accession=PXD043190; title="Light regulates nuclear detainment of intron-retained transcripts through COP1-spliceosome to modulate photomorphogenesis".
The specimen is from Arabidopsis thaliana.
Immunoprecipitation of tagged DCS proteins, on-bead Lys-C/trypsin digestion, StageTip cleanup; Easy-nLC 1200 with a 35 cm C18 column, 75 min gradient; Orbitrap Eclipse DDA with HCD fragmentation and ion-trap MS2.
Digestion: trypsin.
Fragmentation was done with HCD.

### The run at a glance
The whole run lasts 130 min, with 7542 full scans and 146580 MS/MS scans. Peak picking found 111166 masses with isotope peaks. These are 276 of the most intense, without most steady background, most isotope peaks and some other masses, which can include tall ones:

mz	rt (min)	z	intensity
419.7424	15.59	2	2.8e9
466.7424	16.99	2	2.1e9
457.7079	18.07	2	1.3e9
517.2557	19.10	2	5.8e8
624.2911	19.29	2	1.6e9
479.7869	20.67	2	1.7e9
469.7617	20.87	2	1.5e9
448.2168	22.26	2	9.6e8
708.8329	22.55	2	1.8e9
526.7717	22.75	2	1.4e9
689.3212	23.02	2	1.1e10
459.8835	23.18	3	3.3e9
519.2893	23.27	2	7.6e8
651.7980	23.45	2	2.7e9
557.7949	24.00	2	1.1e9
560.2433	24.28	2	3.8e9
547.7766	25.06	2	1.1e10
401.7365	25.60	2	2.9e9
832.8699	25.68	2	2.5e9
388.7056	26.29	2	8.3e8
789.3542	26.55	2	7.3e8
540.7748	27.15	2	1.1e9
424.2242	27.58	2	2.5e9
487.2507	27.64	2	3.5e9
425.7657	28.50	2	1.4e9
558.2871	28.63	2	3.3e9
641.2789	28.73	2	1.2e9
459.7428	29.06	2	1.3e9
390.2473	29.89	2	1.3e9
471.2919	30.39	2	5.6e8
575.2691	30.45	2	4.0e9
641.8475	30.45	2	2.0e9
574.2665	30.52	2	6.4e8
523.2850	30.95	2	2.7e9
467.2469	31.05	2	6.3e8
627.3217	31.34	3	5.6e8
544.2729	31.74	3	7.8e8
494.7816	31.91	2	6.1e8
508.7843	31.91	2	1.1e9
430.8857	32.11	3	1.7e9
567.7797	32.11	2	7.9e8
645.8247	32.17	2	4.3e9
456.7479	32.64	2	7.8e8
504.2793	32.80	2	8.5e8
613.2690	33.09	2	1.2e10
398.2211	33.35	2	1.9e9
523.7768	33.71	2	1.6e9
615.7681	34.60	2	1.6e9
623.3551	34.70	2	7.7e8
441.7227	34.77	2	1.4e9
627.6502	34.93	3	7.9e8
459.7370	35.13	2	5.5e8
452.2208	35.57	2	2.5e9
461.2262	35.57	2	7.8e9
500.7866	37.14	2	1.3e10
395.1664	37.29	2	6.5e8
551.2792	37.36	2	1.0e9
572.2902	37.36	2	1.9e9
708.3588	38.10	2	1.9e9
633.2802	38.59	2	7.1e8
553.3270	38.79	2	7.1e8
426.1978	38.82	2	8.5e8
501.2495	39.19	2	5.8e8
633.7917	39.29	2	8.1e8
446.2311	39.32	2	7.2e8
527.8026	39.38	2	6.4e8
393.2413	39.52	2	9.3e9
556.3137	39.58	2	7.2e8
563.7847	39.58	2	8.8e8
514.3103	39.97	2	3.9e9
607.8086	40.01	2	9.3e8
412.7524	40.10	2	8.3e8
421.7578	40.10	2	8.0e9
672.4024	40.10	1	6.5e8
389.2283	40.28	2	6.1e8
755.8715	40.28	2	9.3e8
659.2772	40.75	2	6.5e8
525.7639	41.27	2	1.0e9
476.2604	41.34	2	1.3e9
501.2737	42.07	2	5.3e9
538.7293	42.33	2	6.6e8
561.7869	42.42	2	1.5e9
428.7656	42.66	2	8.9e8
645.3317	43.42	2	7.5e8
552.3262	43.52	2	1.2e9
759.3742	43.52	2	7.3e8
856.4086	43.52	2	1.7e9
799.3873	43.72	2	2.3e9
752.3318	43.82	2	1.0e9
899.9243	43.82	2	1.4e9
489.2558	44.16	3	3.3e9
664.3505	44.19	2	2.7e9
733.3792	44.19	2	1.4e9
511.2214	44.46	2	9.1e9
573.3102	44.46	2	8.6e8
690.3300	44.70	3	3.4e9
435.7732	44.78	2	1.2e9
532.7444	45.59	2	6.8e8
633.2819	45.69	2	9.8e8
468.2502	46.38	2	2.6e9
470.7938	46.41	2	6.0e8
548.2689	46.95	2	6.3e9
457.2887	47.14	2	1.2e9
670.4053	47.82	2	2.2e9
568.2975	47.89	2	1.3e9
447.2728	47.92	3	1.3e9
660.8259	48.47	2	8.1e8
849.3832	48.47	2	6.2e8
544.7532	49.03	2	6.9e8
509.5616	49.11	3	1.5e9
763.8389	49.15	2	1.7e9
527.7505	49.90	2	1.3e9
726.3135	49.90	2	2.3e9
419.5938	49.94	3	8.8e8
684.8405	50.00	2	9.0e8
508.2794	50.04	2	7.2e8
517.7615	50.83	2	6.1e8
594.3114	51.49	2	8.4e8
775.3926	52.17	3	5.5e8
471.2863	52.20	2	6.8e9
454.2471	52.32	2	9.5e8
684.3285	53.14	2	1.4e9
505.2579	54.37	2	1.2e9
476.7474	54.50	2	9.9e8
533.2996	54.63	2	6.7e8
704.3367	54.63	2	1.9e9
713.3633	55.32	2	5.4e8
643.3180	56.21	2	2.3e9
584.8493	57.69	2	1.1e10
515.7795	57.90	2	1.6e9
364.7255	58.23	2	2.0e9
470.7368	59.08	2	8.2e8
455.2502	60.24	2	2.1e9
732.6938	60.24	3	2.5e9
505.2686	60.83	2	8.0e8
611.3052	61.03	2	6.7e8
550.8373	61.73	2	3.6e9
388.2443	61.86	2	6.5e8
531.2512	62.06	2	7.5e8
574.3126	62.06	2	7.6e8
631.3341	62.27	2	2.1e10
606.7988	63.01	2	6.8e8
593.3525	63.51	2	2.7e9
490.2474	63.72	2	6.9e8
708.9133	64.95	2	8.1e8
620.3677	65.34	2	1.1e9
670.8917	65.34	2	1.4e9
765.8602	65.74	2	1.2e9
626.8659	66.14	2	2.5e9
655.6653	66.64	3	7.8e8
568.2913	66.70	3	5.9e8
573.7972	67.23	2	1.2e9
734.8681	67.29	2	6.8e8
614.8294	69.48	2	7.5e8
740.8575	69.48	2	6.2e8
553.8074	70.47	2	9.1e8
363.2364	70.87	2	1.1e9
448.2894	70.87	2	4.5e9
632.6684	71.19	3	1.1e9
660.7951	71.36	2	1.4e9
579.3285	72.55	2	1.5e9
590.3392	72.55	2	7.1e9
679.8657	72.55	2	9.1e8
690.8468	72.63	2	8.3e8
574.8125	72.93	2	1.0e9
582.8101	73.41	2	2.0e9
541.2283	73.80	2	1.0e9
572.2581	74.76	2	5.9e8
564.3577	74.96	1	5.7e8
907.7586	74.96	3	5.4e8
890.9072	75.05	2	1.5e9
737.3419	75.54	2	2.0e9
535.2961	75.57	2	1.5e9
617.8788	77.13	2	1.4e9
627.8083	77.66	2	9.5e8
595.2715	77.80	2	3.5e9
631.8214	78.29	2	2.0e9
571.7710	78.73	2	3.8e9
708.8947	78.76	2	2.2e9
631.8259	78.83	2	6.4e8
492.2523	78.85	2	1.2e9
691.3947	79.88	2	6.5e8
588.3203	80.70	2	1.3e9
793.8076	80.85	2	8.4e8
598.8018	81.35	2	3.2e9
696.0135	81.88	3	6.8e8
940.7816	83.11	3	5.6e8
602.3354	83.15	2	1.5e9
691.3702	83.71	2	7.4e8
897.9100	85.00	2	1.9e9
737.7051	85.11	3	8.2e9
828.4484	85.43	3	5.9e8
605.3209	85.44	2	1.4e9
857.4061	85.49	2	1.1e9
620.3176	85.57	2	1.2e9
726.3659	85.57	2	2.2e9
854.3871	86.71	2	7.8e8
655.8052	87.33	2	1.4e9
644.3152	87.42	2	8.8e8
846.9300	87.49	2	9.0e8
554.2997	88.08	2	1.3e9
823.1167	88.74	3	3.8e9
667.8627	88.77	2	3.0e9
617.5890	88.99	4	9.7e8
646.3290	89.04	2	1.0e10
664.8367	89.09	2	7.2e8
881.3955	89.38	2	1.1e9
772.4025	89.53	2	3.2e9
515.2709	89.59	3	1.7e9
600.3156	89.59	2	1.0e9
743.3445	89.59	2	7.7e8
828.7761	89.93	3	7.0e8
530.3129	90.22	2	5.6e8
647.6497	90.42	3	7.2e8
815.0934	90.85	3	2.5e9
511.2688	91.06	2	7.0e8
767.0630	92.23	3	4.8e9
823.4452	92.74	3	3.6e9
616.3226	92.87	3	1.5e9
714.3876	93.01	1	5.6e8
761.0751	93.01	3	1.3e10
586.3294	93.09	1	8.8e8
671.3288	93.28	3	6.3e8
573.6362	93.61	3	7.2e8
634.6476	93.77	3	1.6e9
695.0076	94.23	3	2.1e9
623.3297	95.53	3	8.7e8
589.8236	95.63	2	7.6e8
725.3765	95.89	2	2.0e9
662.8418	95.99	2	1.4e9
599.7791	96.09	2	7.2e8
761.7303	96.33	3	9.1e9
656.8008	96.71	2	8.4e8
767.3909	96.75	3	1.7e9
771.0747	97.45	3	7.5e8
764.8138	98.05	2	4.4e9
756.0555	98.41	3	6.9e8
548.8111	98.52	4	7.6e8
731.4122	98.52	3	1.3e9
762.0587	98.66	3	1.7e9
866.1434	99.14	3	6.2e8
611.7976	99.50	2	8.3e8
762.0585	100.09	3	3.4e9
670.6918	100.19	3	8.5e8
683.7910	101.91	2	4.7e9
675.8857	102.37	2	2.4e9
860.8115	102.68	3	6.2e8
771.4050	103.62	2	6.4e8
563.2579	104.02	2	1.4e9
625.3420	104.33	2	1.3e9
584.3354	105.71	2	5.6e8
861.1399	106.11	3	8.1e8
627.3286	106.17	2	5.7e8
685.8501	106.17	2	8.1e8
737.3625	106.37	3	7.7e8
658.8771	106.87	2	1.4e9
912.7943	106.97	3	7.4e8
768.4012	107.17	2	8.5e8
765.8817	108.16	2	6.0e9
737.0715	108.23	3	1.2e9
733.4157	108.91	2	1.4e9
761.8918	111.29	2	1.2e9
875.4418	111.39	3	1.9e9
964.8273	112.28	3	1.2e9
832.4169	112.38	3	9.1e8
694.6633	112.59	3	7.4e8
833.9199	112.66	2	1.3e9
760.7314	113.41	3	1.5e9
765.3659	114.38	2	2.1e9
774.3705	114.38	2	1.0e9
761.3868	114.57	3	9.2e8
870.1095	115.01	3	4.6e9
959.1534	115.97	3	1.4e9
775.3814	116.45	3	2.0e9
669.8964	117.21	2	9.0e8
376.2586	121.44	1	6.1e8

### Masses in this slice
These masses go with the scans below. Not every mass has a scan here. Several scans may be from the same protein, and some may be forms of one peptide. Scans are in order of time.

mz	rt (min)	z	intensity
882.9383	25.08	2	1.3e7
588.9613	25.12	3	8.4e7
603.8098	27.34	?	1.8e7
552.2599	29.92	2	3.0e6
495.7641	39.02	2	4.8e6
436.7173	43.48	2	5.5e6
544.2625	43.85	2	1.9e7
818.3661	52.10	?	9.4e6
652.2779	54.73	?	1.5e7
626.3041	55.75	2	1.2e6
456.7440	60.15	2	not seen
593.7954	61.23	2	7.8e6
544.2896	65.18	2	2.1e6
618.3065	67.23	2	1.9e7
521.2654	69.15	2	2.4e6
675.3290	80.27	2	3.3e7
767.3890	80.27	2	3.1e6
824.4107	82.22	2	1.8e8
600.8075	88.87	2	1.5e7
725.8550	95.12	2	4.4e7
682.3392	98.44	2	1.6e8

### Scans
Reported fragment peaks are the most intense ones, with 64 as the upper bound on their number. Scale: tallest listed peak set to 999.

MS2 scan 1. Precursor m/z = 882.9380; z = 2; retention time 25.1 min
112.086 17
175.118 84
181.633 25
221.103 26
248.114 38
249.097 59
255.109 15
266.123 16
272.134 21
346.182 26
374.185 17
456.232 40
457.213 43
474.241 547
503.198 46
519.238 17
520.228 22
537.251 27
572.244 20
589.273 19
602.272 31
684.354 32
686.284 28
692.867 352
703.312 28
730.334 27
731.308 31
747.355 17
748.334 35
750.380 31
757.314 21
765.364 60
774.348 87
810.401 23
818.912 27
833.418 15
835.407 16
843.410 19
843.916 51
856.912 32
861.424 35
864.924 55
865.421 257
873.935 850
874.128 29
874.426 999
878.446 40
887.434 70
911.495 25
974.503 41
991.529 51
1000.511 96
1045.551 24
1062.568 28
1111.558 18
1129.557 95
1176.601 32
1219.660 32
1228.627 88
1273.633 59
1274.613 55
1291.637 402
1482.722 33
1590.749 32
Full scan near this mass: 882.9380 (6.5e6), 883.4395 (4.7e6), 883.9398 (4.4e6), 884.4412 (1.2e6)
Fragment annotation: 175.118 = y1, 346.182 = y3, 474.241 = y4, 589.273 = y5, 703.312 = y6, 774.348 = y7, 887.434 = y8, 1000.511 = y9, 1129.557 = y10, 1228.627 = y11, 692.867 = y12 2+, 750.380 = y13 2+, 818.912 = y14 2+, 266.123 = b2, 537.251 = b4, 765.364 = b6, 878.446 = b7, 991.529 = b8, 1062.568 = b9, 1176.601 = b10, 1291.637 = b11, 1590.749 = b14, 272.134 = y2-NH3, 456.232 = y4-H2O, 457.213 = y4-NH3, 572.244 = y5-NH3, 686.284 = y6-NH3, 757.314 = y7-NH3, 1111.558 = y10-H2O, 684.354 = y12-NH3 2+, 1482.722 = y13-NH3, 810.401 = y14-NH3 2+, 248.114 = b2-H2O, 249.097 = b2-NH3, 519.238 = b4-H2O, 520.228 = b4-NH3, 747.355 = b6-H2O, 748.334 = b6-NH3, 861.424 = b7-NH3, 974.503 = b8-NH3, 1045.551 = b9-NH3, 1273.633 = b11-H2O, 1274.613 = b11-NH3, 873.935 = p-H2O 2+, 874.426 = p-NH3 2+, 112.086 = R-NH3 immonium
ID: QHDRVEIIANDQGNR - high

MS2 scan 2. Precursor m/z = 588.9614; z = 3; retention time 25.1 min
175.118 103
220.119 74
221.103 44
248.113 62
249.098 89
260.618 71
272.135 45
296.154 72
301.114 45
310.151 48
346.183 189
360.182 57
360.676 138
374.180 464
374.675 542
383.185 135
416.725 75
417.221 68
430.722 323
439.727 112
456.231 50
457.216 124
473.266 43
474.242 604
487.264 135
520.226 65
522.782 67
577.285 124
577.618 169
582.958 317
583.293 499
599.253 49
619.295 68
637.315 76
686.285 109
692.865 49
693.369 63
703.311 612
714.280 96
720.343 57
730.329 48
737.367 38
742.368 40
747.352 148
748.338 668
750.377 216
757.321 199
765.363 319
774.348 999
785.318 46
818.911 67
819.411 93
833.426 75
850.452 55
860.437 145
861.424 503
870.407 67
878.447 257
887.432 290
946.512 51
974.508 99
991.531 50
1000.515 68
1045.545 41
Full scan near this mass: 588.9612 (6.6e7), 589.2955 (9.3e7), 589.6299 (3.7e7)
The same neutral mass as scan 1, at another charge and at about the same time. The peaks in common include that scan's y4, y6, y7, y8, y9, y12 2+, y13 2+ and y14 2+.
Fragment annotation: 175.118 = y1, 346.183 = y3, 474.242 = y4, 703.311 = y6, 774.348 = y7, 887.432 = y8, 1000.515 = y9, 692.865 = y12 2+, 750.377 = y13 2+, 818.911 = y14 2+, 765.363 = b6, 383.185 = b6 2+, 878.447 = b7, 439.727 = b7 2+, 991.531 = b8, 272.135 = y2-NH3, 456.231 = y4-H2O, 457.216 = y4-NH3, 686.285 = y6-NH3, 757.321 = y7-NH3, 870.407 = y8-NH3, 248.113 = b2-H2O, 249.098 = b2-NH3, 520.226 = b4-NH3, 260.618 = b4-NH3 2+, 619.295 = b5-NH3, 310.151 = b5-NH3 2+, 747.352 = b6-H2O, 748.338 = b6-NH3, 374.180 = b6-H2O 2+, 374.675 = b6-NH3 2+, 860.437 = b7-H2O, 861.424 = b7-NH3, 430.722 = b7-H2O 2+, 974.508 = b8-NH3, 487.264 = b8-H2O 2+, 1045.545 = b9-NH3, 522.782 = b9-H2O 2+, 637.315 = b11-H2O 2+, 737.367 = a6, 850.452 = a7, 582.958 = p-H2O 3+, 301.114 = internal-AND, 583.293 = p-H2O 3+ 13C, 693.369 = y12 2+ 13C, 819.411 = y14 2+ 13C
ID: QHDRVEIIANDQGNR - high

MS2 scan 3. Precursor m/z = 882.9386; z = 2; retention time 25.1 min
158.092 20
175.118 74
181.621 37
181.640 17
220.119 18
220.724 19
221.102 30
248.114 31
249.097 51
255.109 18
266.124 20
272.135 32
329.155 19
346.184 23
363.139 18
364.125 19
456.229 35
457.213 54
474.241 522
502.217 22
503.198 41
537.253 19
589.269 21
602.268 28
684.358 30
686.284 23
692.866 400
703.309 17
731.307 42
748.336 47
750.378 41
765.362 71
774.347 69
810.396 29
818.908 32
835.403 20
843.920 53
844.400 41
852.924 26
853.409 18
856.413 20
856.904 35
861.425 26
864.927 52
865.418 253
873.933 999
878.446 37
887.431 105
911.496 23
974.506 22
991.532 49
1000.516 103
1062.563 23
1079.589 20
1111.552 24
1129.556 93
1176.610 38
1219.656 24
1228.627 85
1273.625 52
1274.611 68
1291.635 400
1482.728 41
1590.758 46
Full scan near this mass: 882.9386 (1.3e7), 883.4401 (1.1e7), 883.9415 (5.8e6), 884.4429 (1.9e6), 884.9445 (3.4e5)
The same neutral mass as scan 2, at another charge and at about the same time. Shared peaks include scan 2's y4, y6, y7, y8, y9, y12 2+, y13 2+ and y14 2+.
Fragment annotation: 175.118 = y1, 346.184 = y3, 474.241 = y4, 589.269 = y5, 703.309 = y6, 774.347 = y7, 887.431 = y8, 1000.516 = y9, 1129.556 = y10, 1228.627 = y11, 692.866 = y12 2+, 750.378 = y13 2+, 818.908 = y14 2+, 266.124 = b2, 537.253 = b4, 765.362 = b6, 878.446 = b7, 991.532 = b8, 1062.563 = b9, 1176.610 = b10, 1291.635 = b11, 1590.758 = b14, 158.092 = y1-NH3, 272.135 = y2-NH3, 329.155 = y3-NH3, 456.229 = y4-H2O, 457.213 = y4-NH3, 686.284 = y6-NH3, 1111.552 = y10-H2O, 684.358 = y12-NH3 2+, 1482.728 = y13-NH3, 810.396 = y14-NH3 2+, 248.114 = b2-H2O, 249.097 = b2-NH3, 363.139 = b3-H2O, 364.125 = b3-NH3, 748.336 = b6-NH3, 861.425 = b7-NH3, 974.506 = b8-NH3, 1273.625 = b11-H2O, 1274.611 = b11-NH3, 873.933 = p-H2O 2+
ID: QHDRVEIIANDQGNR - high

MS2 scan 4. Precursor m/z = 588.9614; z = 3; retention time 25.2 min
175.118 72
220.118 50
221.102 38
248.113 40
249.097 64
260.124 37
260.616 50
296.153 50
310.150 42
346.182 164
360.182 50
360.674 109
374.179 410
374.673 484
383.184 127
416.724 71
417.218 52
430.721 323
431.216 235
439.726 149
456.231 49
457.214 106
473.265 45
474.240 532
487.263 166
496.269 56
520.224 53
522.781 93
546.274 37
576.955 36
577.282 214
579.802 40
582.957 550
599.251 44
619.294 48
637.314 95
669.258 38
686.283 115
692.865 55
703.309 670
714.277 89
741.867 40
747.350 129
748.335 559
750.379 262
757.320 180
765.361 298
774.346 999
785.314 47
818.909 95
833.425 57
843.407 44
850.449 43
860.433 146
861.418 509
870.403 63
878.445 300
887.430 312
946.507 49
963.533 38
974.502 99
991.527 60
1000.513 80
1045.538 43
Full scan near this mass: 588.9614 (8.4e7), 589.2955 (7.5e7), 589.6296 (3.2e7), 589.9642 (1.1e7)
The same precursor as scan 2 and at about the same time. Shared peaks include scan 2's y4, y6, y7, y8, y9, y12 2+, y13 2+ and y14 2+.
Fragment annotation: 175.118 = y1, 346.182 = y3, 474.240 = y4, 703.309 = y6, 774.346 = y7, 887.430 = y8, 1000.513 = y9, 692.865 = y12 2+, 750.379 = y13 2+, 818.909 = y14 2+, 546.274 = y14 3+, 765.361 = b6, 383.184 = b6 2+, 878.445 = b7, 439.726 = b7 2+, 991.527 = b8, 496.269 = b8 2+, 456.231 = y4-H2O, 457.214 = y4-NH3, 686.283 = y6-NH3, 757.320 = y7-NH3, 870.403 = y8-NH3, 741.867 = y13-NH3 2+, 248.113 = b2-H2O, 249.097 = b2-NH3, 520.224 = b4-NH3, 260.124 = b4-H2O 2+, 260.616 = b4-NH3 2+, 619.294 = b5-NH3, 310.150 = b5-NH3 2+, 747.350 = b6-H2O, 748.335 = b6-NH3, 374.179 = b6-H2O 2+, 374.673 = b6-NH3 2+, 860.433 = b7-H2O, 861.418 = b7-NH3, 430.721 = b7-H2O 2+, 431.216 = b7-NH3 2+, 974.502 = b8-NH3, 487.263 = b8-H2O 2+, 1045.538 = b9-NH3, 522.781 = b9-H2O 2+, 579.802 = b10-H2O 2+, 637.314 = b11-H2O 2+, 850.449 = a7, 963.533 = a8, 582.957 = p-H2O 3+
ID: QHDRVEIIANDQGNR - high

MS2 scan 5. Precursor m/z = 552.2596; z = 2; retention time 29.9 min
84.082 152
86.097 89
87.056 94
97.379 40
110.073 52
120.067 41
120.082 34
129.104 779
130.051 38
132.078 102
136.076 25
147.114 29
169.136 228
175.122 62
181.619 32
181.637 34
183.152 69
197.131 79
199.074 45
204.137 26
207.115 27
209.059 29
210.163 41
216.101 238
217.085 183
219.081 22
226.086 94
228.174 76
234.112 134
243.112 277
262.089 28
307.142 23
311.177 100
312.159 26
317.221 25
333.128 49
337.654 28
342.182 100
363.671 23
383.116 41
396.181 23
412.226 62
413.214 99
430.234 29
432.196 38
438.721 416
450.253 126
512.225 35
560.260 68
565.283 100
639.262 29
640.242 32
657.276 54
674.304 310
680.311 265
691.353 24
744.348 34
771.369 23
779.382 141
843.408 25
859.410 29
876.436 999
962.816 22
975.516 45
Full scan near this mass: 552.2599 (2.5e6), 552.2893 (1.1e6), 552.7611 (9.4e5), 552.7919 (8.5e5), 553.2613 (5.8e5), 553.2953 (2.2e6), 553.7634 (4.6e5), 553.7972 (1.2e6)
Fragment annotation: 120.067 = y1, 234.112 = y2, 430.234 = y4, 243.112 = b2, 342.182 = b3, 413.214 = b4, 560.260 = b5, 674.304 = b6, 771.369 = b7, 216.101 = y2-H2O, 217.085 = y2-NH3, 412.226 = y4-H2O, 744.348 = y7-H2O, 843.408 = y8-H2O, 226.086 = b2-NH3, 657.276 = b6-NH3, 87.056 = a1, 311.177 = internal-NPV, 333.128 = internal-AM[Oxidation]N, 432.196 = internal-VAM[Oxidation]N
ID: NQVAM[Oxidation]NPVNT - high

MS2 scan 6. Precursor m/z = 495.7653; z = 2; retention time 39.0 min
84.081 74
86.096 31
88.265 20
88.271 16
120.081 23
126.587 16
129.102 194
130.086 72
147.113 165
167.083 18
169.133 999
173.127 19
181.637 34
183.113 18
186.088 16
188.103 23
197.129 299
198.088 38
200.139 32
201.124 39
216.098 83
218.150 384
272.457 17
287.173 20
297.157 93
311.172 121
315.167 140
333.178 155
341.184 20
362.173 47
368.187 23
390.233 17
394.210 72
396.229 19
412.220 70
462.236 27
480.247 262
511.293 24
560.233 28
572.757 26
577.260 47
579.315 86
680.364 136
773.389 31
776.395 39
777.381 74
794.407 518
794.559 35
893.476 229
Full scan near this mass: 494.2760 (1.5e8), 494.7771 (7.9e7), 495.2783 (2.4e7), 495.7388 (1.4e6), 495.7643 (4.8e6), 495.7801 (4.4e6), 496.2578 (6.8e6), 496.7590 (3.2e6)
Fragment annotation: 147.113 = y1, 218.150 = y2, 333.178 = y3, 480.247 = y4, 579.315 = y5, 680.364 = y6, 794.407 = y7, 893.476 = y8, 197.129 = b2, 311.172 = b3, 412.220 = b4, 511.293 = b5, 773.389 = b7, 129.102 = y1-H2O, 130.086 = y1-NH3, 200.139 = y2-H2O, 201.124 = y2-NH3, 315.167 = y3-H2O, 462.236 = y4-H2O, 776.395 = y7-H2O, 777.381 = y7-NH3, 394.210 = b4-H2O, 169.133 = a2, 188.103 = internal-NT-CO, 198.088 = internal-NT-H2O, 216.098 = internal-NT, 362.173 = internal-VFD, 84.081 = K-NH3 immonium, 120.081 = F immonium
ID: PVNTVFDAK - high

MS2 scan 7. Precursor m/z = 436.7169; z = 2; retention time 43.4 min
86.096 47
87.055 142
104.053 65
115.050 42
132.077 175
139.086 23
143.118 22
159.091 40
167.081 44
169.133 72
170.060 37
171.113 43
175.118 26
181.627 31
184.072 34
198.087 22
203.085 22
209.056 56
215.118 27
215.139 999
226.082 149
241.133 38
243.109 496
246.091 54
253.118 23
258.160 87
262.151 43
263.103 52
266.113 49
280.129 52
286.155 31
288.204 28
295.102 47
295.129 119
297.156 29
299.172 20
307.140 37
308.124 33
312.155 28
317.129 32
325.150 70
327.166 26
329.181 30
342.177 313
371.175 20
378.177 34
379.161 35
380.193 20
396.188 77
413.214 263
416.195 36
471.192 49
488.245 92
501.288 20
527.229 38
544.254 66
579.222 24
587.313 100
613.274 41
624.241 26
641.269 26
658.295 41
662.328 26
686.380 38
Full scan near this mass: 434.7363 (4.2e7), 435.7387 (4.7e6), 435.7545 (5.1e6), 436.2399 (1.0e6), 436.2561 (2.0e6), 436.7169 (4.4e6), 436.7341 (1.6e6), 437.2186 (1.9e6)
Compared with scan 5, this peptide measures about 231.09 Da lighter. Recurring here: scan 5's b2, b3 and b4.
Fragment annotation: 215.139 = y2, 329.181 = y3, 243.109 = b2, 342.177 = b3, 413.214 = b4, 544.254 = b5, 658.295 = b6, 312.155 = y3-NH3, 226.082 = b2-NH3, 325.150 = b3-NH3, 396.188 = b4-NH3, 527.229 = b5-NH3, 641.269 = b6-NH3, 87.055 = a1, 143.118 = internal-VA-CO, 171.113 = internal-VA, 203.085 = internal-AM, 246.091 = internal-MN, 299.172 = internal-QVA, 317.129 = internal-AMN, 416.195 = internal-VAMN, 104.053 = M immonium
ID: NQVAMNPV - high

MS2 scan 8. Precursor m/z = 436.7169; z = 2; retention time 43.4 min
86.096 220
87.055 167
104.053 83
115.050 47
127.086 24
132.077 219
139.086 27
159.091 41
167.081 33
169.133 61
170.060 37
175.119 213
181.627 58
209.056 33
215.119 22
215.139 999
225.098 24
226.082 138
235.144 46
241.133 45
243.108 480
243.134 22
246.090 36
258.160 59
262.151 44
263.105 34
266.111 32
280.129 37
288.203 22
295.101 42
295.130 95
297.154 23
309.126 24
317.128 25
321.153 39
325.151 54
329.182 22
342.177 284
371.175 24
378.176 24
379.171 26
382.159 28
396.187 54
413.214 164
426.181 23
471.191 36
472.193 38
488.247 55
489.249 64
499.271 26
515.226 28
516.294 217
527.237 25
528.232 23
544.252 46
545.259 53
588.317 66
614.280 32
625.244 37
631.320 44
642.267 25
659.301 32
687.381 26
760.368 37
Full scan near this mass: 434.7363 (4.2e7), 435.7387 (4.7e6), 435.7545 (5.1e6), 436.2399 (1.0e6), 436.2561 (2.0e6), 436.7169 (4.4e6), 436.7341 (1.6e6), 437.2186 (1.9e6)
The same precursor as scan 7 and at about the same time. Shared peaks include that scan's b2, b3, b4, b5, y2 and y3.
Fragment annotation: 215.139 = y2, 329.182 = y3, 243.108 = b2, 342.177 = b3, 413.214 = b4, 544.252 = b5, 225.098 = b2-H2O, 226.082 = b2-NH3, 325.151 = b3-NH3, 396.187 = b4-NH3, 87.055 = a1, 246.090 = internal-MN, 317.128 = internal-AMN, 104.053 = M immonium
ID: NQVAMNPV - high

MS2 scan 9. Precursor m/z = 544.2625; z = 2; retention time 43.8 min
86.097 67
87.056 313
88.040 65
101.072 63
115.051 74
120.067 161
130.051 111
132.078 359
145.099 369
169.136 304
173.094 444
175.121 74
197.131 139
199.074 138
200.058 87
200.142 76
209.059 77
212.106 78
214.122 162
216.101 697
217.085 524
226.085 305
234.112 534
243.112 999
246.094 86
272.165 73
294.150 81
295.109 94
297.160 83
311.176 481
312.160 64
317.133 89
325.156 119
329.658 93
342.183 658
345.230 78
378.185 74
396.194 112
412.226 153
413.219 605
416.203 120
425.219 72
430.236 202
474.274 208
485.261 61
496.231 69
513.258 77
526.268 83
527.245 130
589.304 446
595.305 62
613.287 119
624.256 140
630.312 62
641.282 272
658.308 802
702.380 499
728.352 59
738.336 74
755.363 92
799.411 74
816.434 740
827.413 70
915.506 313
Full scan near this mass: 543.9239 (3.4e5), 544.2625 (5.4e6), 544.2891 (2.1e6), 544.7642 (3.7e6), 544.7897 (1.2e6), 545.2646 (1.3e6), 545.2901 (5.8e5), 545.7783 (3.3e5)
Relative to scan 5, the neutral mass is about 15.99 Da lighter. Recurring here: scan 5's b2, b3, b4, y1, y2 and y4. Moved by the same mass: that scan's b6 to 658.308, b7 to 755.363.
Fragment annotation: 120.067 = y1, 234.112 = y2, 430.236 = y4, 243.112 = b2, 342.183 = b3, 413.219 = b4, 658.308 = b6, 755.363 = b7, 216.101 = y2-H2O, 217.085 = y2-NH3, 412.226 = y4-H2O, 526.268 = y5-H2O, 728.352 = y7-H2O, 827.413 = y8-H2O, 226.085 = b2-NH3, 325.156 = b3-NH3, 396.194 = b4-NH3, 641.282 = b6-NH3, 738.336 = b7-NH3, 87.056 = a1, 630.312 = a6, 169.136 = internal-PV-CO, 197.131 = internal-PV, 212.106 = internal-NP, 214.122 = internal-VN, 246.094 = internal-MN, 311.176 = internal-NPV, 317.133 = internal-AMN, 416.203 = internal-VAMN, 425.219 = internal-NPVN, 101.072 = Q immonium
ID: NQVAMNPVNT - high

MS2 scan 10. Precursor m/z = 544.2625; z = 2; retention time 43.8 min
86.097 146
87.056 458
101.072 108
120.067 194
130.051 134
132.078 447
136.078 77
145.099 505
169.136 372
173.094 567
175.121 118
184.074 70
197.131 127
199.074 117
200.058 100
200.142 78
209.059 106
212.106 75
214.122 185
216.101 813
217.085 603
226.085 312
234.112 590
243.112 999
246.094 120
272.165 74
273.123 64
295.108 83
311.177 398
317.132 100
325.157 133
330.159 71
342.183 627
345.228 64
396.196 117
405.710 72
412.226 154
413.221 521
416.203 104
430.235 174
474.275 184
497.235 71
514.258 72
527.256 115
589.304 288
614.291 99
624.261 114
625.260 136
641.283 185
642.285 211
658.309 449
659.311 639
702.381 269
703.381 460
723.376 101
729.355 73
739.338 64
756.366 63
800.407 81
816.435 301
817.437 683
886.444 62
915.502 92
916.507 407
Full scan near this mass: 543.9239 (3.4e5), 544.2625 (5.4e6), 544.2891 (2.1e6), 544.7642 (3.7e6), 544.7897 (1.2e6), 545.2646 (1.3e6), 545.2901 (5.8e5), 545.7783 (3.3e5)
Same precursor as scan 9 and at about the same time. The peaks in common include scan 9's b2, b3, b4, b6, y1, y2 and y4.
Fragment annotation: 120.067 = y1, 234.112 = y2, 430.235 = y4, 243.112 = b2, 342.183 = b3, 413.221 = b4, 658.309 = b6, 216.101 = y2-H2O, 217.085 = y2-NH3, 412.226 = y4-H2O, 527.256 = y5-NH3, 226.085 = b2-NH3, 325.157 = b3-NH3, 396.196 = b4-NH3, 641.283 = b6-NH3, 87.056 = a1, 169.136 = internal-PV-CO, 197.131 = internal-PV, 212.106 = internal-NP, 214.122 = internal-VN, 246.094 = internal-MN, 311.177 = internal-NPV, 317.132 = internal-AMN, 416.203 = internal-VAMN, 101.072 = Q immonium
ID: NQVAMNPVNT - high

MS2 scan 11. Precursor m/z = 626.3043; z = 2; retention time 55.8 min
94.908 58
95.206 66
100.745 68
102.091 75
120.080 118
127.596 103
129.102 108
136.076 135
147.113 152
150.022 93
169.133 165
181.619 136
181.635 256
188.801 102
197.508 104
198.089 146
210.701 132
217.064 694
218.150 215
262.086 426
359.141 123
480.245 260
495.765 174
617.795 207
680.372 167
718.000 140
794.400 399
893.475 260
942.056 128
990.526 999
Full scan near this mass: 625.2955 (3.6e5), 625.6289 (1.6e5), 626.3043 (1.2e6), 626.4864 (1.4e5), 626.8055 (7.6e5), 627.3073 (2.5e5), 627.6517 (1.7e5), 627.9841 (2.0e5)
Against scan 6, the neutral mass is about 261.08 Da heavier. Shared peaks include that scan's y1, y2, y4, y6, y7 and y8.
Fragment annotation: 147.113 = y1, 218.150 = y2, 480.245 = y4, 680.372 = y6, 794.400 = y7, 893.475 = y8, 990.526 = y9, 495.765 = y9 2+, 262.086 = b2, 359.141 = b3, 129.102 = y1-H2O, 198.089 = b2-CH4SO, 617.795 = p-NH3 2+, 120.080 = F immonium
ID: M[Oxidation]NPVNTVFDAK - high

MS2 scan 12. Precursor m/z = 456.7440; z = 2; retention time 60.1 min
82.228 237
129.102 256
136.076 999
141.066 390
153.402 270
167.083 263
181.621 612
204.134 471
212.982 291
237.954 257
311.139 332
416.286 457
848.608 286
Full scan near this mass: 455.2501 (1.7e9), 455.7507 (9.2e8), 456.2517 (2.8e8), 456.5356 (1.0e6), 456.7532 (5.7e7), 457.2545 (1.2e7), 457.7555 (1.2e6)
Fragment annotation: 204.134 = y2, 416.286 = y4, 311.139 = b2, 129.102 = y1-H2O, 136.076 = Y immonium
ID: YFDAVIGK - medium

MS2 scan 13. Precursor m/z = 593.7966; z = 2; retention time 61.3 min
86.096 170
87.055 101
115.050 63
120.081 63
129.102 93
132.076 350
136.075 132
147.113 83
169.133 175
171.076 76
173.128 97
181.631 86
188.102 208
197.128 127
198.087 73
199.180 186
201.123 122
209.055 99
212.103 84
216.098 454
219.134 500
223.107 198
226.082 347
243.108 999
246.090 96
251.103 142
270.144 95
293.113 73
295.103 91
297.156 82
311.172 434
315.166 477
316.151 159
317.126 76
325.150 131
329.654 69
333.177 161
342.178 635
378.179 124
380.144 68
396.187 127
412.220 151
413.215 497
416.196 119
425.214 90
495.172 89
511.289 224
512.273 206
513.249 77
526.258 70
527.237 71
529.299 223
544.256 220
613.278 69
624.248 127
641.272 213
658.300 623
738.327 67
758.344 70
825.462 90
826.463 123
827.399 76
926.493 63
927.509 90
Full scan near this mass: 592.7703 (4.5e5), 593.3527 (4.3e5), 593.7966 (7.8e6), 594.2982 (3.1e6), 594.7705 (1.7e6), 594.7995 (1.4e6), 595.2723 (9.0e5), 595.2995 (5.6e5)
Relative to scan 9, this peptide measures about 99.07 Da heavier. Recurring here: that scan's b2, b3, b4 and b6. Shifted by that mass: that scan's y1 to 219.134 (y2 here), y2 to 333.177 (y3 here), y4 to 529.299 (y5 here).
Fragment annotation: 219.134 = y2, 333.177 = y3, 529.299 = y5, 243.108 = b2, 342.178 = b3, 413.215 = b4, 544.256 = b5, 658.300 = b6, 201.123 = y2-H2O, 315.166 = y3-H2O, 316.151 = y3-NH3, 511.289 = y5-H2O, 512.273 = y5-NH3, 226.082 = b2-NH3, 325.150 = b3-NH3, 396.187 = b4-NH3, 641.272 = b6-NH3, 738.327 = b7-NH3, 87.055 = a1, 169.133 = internal-PV-CO, 188.102 = internal-NT-CO, 197.128 = internal-PV, 198.087 = internal-NT-H2O, 212.103 = internal-NP, 216.098 = internal-NT, 246.090 = internal-MN, 311.172 = internal-NPV, 317.126 = internal-AMN, 412.220 = internal-PVNT, 416.196 = internal-VAMN, 425.214 = internal-NPVN
ID: NQVAMNPVNTV - high

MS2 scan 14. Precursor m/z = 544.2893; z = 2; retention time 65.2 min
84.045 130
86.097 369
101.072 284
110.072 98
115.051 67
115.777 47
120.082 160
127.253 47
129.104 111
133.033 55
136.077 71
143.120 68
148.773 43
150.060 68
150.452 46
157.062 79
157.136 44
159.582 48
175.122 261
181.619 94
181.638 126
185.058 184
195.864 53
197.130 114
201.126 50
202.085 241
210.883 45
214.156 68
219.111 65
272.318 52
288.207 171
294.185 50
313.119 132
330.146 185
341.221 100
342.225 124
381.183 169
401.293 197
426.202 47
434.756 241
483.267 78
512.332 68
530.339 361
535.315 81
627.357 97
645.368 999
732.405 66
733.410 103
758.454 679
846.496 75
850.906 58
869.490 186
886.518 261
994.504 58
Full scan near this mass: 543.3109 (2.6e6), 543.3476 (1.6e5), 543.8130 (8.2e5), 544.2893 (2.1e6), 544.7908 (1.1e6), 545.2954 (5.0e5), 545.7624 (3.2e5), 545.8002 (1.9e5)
Fragment annotation: 175.122 = y1, 288.207 = y2, 401.293 = y3, 530.339 = y4, 645.368 = y5, 758.454 = y6, 886.518 = y7, 202.085 = b2, 330.146 = b3, 512.332 = y4-H2O, 627.357 = y5-H2O, 869.490 = y7-NH3, 434.756 = y7-H2O 2+, 185.058 = b2-NH3, 313.119 = b3-NH3, 426.202 = b4-NH3, 84.045 = E-H2O immonium, 86.097 = L/I immonium, 101.072 = Q immonium
ID: SNQLDEILR - high

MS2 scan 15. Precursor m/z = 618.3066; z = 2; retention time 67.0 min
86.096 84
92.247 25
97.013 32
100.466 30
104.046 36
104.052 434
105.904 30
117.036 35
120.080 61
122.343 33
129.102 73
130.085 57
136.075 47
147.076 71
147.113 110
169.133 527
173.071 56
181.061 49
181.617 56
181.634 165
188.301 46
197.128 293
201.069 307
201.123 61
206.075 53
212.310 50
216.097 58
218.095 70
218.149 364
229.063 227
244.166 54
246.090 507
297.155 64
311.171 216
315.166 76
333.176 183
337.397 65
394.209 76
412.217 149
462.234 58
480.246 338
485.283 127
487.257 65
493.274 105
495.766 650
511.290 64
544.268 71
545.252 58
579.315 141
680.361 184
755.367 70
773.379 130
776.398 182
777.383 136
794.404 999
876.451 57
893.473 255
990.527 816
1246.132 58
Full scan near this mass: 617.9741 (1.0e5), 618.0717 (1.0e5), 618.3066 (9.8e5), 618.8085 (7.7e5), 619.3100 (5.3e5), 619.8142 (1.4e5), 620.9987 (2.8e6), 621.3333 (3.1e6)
Compared with scan 11, the neutral mass is about 16.00 Da lighter. Shared peaks include that scan's y1, y2, y4, y6, y7, y8, y9 and y9 2+. Moved by the same mass: that scan's b2 to 246.090.
Fragment annotation: 147.113 = y1, 218.149 = y2, 333.176 = y3, 480.246 = y4, 579.315 = y5, 680.361 = y6, 794.404 = y7, 893.473 = y8, 990.527 = y9, 495.766 = y9 2+, 246.090 = b2, 129.102 = y1-H2O, 130.085 = y1-NH3, 201.123 = y2-NH3, 315.166 = y3-H2O, 462.234 = y4-H2O, 776.398 = y7-H2O, 777.383 = y7-NH3, 876.451 = y8-NH3, 487.257 = y9-NH3 2+, 229.063 = b2-NH3, 218.095 = a2, 169.133 = internal-PV-CO, 197.128 = internal-PV, 216.097 = internal-NT, 311.171 = internal-NPV, 412.217 = internal-PVNT, 511.290 = internal-PVNTV, 104.052 = M immonium, 120.080 = F immonium
ID: MNPVNTVFDAK - high

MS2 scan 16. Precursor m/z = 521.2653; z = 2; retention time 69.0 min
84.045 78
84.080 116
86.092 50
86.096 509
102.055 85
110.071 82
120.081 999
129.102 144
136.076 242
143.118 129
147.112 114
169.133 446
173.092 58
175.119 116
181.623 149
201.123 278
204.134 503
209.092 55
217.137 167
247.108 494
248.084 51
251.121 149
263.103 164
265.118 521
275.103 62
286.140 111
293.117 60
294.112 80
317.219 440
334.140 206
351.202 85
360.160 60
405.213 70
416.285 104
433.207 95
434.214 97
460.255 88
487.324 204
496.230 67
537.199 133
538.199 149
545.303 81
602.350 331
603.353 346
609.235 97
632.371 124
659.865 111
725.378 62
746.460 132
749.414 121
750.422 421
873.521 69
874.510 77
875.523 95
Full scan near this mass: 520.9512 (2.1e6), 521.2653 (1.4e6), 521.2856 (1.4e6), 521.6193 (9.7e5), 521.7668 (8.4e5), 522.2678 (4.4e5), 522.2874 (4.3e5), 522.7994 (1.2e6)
Fragment annotation: 147.112 = y1, 204.134 = y2, 317.219 = y3, 416.285 = y4, 487.324 = y5, 602.350 = y6, 749.414 = y7, 293.117 = b2, 129.102 = y1-H2O, 275.103 = b2-H2O, 537.199 = b4-H2O, 102.055 = a1, 265.118 = a2, 263.103 = internal-FD, 286.140 = internal-DAV, 334.140 = internal-FDA, 433.207 = internal-FDAV, 84.045 = E-H2O immonium, 84.080 = K-NH3 immonium, 86.096 = L/I immonium, 120.081 = F immonium, 136.076 = Y immonium
ID: EYFDAVIGK - high

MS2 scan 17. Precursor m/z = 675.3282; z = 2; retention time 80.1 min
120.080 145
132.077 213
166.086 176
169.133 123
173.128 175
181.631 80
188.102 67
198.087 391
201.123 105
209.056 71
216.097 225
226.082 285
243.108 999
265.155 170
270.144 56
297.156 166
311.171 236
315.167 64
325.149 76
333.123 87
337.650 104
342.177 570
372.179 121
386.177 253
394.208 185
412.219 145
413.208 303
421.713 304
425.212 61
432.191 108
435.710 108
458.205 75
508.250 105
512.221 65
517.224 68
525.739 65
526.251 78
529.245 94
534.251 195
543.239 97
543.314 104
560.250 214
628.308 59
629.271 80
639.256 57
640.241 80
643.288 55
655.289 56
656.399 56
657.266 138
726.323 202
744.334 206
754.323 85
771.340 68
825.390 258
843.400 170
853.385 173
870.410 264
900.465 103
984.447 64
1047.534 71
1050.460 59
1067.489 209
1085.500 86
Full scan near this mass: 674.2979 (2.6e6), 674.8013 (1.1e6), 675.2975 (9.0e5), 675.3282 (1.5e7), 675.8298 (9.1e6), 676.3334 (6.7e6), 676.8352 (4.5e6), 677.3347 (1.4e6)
Compared with scan 5, the neutral mass is about 246.14 Da heavier. The peaks in common include that scan's b2, b3, b4 and b5.
Fragment annotation: 166.086 = y1, 265.155 = y2, 243.108 = b2, 342.177 = b3, 413.208 = b4, 560.250 = b5, 771.340 = b7, 870.410 = b8, 984.447 = b9, 1085.500 = b10, 226.082 = b2-NH3, 325.149 = b3-NH3, 657.266 = b6-NH3, 754.323 = b7-NH3, 853.385 = b8-NH3, 1067.489 = b10-H2O, 173.128 = internal-TV-CO, 188.102 = internal-NT-CO, 198.087 = internal-NT-H2O, 201.123 = internal-TV, 216.097 = internal-NT, 297.156 = internal-VNT-H2O, 311.171 = internal-NPV, 315.167 = internal-VNT, 333.123 = internal-AM[Oxidation]N, 412.219 = internal-PVNT, 425.212 = internal-NPVN, 432.191 = internal-VAM[Oxidation]N, 458.205 = internal-M[Oxidation]NPV, 120.080 = F immonium
ID: NQVAM[Oxidation]NPVNTVF - high

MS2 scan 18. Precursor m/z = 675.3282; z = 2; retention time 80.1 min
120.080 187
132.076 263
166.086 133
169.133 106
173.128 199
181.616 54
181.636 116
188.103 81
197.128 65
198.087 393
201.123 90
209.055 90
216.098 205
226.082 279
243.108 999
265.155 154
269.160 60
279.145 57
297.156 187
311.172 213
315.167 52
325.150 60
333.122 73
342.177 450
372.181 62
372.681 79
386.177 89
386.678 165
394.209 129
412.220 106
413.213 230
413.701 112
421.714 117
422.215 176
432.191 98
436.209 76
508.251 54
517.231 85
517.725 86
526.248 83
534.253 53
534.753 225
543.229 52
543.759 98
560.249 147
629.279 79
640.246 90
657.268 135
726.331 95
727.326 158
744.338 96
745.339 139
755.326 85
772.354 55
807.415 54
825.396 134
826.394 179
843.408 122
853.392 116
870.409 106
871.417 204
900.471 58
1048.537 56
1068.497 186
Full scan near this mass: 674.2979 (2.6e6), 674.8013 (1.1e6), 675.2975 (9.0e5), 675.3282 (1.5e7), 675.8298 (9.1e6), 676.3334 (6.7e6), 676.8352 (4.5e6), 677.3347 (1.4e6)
The same precursor as scan 17 and at about the same time. Recurring here: that scan's b2, b3, b4, b5, b8, y1 and y2.
Fragment annotation: 166.086 = y1, 265.155 = y2, 243.108 = b2, 342.177 = b3, 413.213 = b4, 560.249 = b5, 870.409 = b8, 226.082 = b2-NH3, 325.150 = b3-NH3, 543.229 = b5-NH3, 657.268 = b6-NH3, 853.392 = b8-NH3, 297.156 = internal-VNT-H2O, 311.172 = internal-NPV, 315.167 = internal-VNT, 333.122 = internal-AM[Oxidation]N, 412.220 = internal-PVNT, 432.191 = internal-VAM[Oxidation]N, 120.080 = F immonium
ID: NQVAM[Oxidation]NPVNTVF - high

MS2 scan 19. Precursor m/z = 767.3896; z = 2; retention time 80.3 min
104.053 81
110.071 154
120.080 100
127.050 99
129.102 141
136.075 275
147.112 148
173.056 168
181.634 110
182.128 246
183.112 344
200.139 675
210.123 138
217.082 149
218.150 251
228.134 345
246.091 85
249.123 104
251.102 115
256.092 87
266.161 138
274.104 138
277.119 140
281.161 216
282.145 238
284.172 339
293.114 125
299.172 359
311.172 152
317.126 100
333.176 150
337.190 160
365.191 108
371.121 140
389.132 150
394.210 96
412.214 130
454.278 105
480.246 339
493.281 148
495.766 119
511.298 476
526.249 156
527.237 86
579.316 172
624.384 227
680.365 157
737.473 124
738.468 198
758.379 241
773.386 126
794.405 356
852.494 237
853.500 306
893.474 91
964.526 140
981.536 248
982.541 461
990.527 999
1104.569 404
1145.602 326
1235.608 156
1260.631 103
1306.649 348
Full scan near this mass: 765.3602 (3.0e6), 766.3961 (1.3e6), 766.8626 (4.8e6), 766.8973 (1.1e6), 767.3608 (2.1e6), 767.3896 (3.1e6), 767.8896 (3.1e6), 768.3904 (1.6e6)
Compared with scan 15, this peptide measures about 298.17 Da heavier. Shared peaks include that scan's y3, y4, y5, y6, y7, y8, y9 and y9 2+.
Fragment annotation: 147.112 = y1, 218.150 = y2, 333.176 = y3, 480.246 = y4, 579.316 = y5, 680.365 = y6, 794.405 = y7, 893.474 = y8, 990.527 = y9, 495.766 = y9 2+, 1104.569 = y10, 1235.608 = y11, 1306.649 = y12, 228.134 = b2, 299.172 = b3, 129.102 = y1-H2O, 210.123 = b2-H2O, 281.161 = b3-H2O, 282.145 = b3-NH3, 526.249 = b5-H2O, 527.237 = b5-NH3, 200.139 = a2, 758.379 = p-H2O 2+, 246.091 = internal-MN, 311.172 = internal-NPV, 317.126 = internal-AMN, 104.053 = M immonium, 120.080 = F immonium
ID: QVAMNPVNTVFDAK - high

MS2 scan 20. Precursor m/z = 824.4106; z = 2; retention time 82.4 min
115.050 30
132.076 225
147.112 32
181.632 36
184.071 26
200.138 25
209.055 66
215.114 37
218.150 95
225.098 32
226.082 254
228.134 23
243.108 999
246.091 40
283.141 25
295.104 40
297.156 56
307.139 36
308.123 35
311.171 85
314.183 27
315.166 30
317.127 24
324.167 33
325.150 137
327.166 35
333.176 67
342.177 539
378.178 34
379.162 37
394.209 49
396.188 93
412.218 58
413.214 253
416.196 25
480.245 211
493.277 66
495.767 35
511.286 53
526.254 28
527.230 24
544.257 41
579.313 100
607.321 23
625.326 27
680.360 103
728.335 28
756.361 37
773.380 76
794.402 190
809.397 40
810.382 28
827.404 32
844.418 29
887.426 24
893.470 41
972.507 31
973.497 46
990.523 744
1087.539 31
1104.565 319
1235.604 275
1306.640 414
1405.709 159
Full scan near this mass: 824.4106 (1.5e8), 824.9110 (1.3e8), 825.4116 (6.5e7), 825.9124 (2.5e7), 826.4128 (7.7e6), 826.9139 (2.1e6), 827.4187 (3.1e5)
Against scan 19, the neutral mass is about 114.04 Da heavier. Recurring here: scan 19's y6, y7, y8, y9, y9 2+, y10, y11 and y12. Moved by the same mass: that scan's b2 to 342.177 (b3 here), b3 to 413.214 (b4 here).
Fragment annotation: 147.112 = y1, 218.150 = y2, 333.176 = y3, 480.245 = y4, 579.313 = y5, 680.360 = y6, 794.402 = y7, 893.470 = y8, 990.523 = y9, 495.767 = y9 2+, 1104.565 = y10, 1235.604 = y11, 1306.640 = y12, 1405.709 = y13, 243.108 = b2, 342.177 = b3, 413.214 = b4, 544.257 = b5, 200.138 = y2-H2O, 315.166 = y3-H2O, 972.507 = y9-H2O, 973.497 = y9-NH3, 1087.539 = y10-NH3, 225.098 = b2-H2O, 226.082 = b2-NH3, 324.167 = b3-H2O, 325.150 = b3-NH3, 396.188 = b4-NH3, 527.230 = b5-NH3, 215.114 = a2, 314.183 = a3, 228.134 = internal-QV, 246.091 = internal-MN, 311.171 = internal-NPV, 317.127 = internal-AMN, 412.218 = internal-PVNT, 416.196 = internal-VAMN, 511.286 = internal-PVNTV
ID: NQVAMNPVNTVFDAK - high

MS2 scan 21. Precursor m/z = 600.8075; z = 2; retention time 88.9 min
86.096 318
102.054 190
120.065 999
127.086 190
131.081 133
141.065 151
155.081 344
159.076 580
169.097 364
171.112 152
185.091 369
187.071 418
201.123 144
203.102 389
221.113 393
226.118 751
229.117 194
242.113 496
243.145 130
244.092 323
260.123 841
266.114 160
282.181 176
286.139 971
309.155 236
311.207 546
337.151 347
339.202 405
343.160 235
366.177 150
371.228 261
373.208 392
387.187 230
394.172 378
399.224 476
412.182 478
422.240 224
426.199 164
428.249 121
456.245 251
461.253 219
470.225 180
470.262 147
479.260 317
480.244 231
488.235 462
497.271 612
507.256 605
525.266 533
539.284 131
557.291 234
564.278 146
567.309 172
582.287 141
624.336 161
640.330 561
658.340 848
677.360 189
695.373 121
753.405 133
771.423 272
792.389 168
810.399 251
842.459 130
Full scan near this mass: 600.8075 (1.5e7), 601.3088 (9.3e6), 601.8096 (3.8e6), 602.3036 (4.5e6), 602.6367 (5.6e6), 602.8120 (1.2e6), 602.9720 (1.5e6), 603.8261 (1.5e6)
Fragment annotation: 120.065 = y1, 221.113 = y2, 187.071 = b2, 244.092 = b3, 412.182 = b5, 525.266 = b6, 582.287 = b7, 695.373 = b8, 810.399 = b9, 102.054 = y1-H2O, 203.102 = y2-H2O, 260.123 = y3-H2O, 373.208 = y4-H2O, 488.235 = y5-H2O, 658.340 = y7-H2O, 771.423 = y8-H2O, 842.459 = y9-H2O, 394.172 = b5-H2O, 507.256 = b6-H2O, 564.278 = b7-H2O, 677.360 = b8-H2O, 792.389 = b9-H2O, 159.076 = a2, 497.271 = a6, 127.086 = internal-GP-CO, 155.081 = internal-GP, 169.097 = internal-PA, 171.112 = internal-IG, 201.123 = internal-ID-CO, 226.118 = internal-GPA, 229.117 = internal-ID, 282.181 = internal-PAI, 286.139 = internal-GID, 339.202 = internal-GPAI, 387.187 = internal-DLGT, 399.224 = internal-IGID, 567.309 = internal-PAIGID, 86.096 = L/I immonium
ID: GEGPAIGIDLGTT - high

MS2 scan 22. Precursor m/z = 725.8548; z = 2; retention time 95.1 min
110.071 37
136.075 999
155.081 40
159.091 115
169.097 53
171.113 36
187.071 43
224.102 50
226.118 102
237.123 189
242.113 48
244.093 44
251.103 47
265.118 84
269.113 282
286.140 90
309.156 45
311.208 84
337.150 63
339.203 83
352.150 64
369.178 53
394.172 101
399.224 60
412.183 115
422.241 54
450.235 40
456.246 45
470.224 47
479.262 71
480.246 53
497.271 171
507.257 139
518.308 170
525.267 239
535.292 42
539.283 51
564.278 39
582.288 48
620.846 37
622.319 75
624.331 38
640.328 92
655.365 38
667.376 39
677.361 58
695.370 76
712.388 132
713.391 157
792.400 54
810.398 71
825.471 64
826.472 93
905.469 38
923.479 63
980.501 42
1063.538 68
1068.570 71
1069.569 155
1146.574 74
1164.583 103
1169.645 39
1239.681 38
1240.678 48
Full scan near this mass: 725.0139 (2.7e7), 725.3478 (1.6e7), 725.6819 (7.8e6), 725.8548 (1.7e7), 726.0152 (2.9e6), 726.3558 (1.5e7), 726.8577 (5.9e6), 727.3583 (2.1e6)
Against scan 21, the neutral mass is about 250.09 Da heavier. Recurring here: that scan's b2, b3, b5, b6, b7, b8 and b9.
Fragment annotation: 269.113 = y2, 187.071 = b2, 244.093 = b3, 412.183 = b5, 525.267 = b6, 582.288 = b7, 695.370 = b8, 810.398 = b9, 923.479 = b10, 980.501 = b11, 251.103 = y2-H2O, 352.150 = y3-H2O, 394.172 = b5-H2O, 507.257 = b6-H2O, 564.278 = b7-H2O, 677.361 = b8-H2O, 905.469 = b10-H2O, 1063.538 = b12-H2O, 1164.583 = b13-H2O, 497.271 = a6, 667.376 = a8, 155.081 = internal-GP, 169.097 = internal-PA, 171.113 = internal-IG, 226.118 = internal-GPA, 237.123 = internal-TY-CO, 265.118 = internal-TY, 286.140 = internal-GID, 339.203 = internal-GPAI, 399.224 = internal-IGID, 136.075 = Y immonium
ID: GEGPAIGIDLGTTYS - high

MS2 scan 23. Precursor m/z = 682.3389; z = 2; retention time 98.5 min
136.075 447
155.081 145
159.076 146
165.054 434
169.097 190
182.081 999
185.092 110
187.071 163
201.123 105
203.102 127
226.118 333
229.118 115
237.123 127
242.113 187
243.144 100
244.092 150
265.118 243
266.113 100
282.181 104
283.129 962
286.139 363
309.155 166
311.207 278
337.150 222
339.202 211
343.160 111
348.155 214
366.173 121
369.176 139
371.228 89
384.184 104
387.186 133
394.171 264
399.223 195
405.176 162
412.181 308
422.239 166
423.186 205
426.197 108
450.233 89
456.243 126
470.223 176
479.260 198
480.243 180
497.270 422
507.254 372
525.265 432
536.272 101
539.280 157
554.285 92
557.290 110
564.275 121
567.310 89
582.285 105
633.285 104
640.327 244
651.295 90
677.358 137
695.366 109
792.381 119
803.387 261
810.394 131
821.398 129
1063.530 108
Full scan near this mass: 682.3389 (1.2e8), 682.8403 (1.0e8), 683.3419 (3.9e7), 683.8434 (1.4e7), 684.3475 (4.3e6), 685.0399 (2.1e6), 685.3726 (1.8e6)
Relative to scan 22, this peptide measures about 87.03 Da lighter. Recurring here: scan 22's b2, b3, b5, b6, b7, b8 and b9. Shifted by that mass: that scan's y2 to 182.081 (y1 here).
Fragment annotation: 182.081 = y1, 283.129 = y2, 554.285 = y5, 187.071 = b2, 244.092 = b3, 412.181 = b5, 525.265 = b6, 582.285 = b7, 695.366 = b8, 810.394 = b9, 265.118 = y2-H2O, 423.186 = y4-H2O, 536.272 = y5-H2O, 651.295 = y6-H2O, 821.398 = y8-H2O, 394.171 = b5-H2O, 507.254 = b6-H2O, 564.275 = b7-H2O, 677.358 = b8-H2O, 792.381 = b9-H2O, 1063.530 = b12-H2O, 159.076 = a2, 384.184 = a5, 497.270 = a6, 155.081 = internal-GP, 169.097 = internal-PA, 185.092 = internal-TT-H2O, 201.123 = internal-ID-CO, 203.102 = internal-TT, 226.118 = internal-GPA, 229.118 = internal-ID, 282.181 = internal-PAI, 286.139 = internal-GID, 339.202 = internal-GPAI, 387.186 = internal-DLGT, 399.223 = internal-IGID, 567.310 = internal-PAIGID, 136.075 = Y immonium
ID: GEGPAIGIDLGTTY - high

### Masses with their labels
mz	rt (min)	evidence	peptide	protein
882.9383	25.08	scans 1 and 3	QHDRVEIIANDQGNR	HSP70-1 (or a close relative)
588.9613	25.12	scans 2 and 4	QHDRVEIIANDQGNR	HSP70-1 (or a close relative)
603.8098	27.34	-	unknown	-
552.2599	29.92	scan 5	NQVAM[Oxidation]NPVNT	HSP70-1 (or a close relative)
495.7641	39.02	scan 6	PVNTVFDAK	HSP70-1 (or a close relative)
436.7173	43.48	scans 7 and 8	NQVAMNPV	HSP70-1 (or a close relative)
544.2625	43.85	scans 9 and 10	NQVAMNPVNT	HSP70-1 (or a close relative)
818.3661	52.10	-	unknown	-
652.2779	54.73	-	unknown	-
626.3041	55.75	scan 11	M[Oxidation]NPVNTVFDAK	HSP70-1 (or a close relative)
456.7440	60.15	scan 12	YFDAVIGK (uncertain)	GATB, if the peptide is right
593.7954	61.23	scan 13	NQVAMNPVNTV	HSP70-1 (or a close relative)
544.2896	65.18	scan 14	SNQLDEILR	GATB
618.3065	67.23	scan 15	MNPVNTVFDAK	HSP70-1 (or a close relative)
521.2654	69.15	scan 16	EYFDAVIGK	GATB
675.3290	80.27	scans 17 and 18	NQVAM[Oxidation]NPVNTVF	HSP70-1 (or a close relative)
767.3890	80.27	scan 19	QVAMNPVNTVFDAK	HSP70-1 (or a close relative)
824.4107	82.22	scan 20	NQVAMNPVNTVFDAK	HSP70-1 (or a close relative)
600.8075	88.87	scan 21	GEGPAIGIDLGTT	HSP70-1 (or a close relative)
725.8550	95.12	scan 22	GEGPAIGIDLGTTYS	HSP70-1 (or a close relative)
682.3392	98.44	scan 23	GEGPAIGIDLGTTY	HSP70-1 (or a close relative)

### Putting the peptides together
- Scans 1, 2, 3, 4, 5, 6, 7, 8, 9, 10, 11, 13, 15, 17, 18, 19, 20, 21, 22 and 23: 12 peptides of Heat shock 70 kDa protein 1 (HSP70-1, P22953). These scans cover residues 5-19, 25-39 and 60-74 of its 651 residues. Each could also come from a close relative.
- Scans 14 and 16: 2 peptides of Glutamyl-tRNA(Gln) amidotransferase subunit B, chloroplastic/mitochondrial (GATB, Q9FV81). These scans cover residues 60-68 and 399-407 of its 550 residues. Scan 12 may belong here too.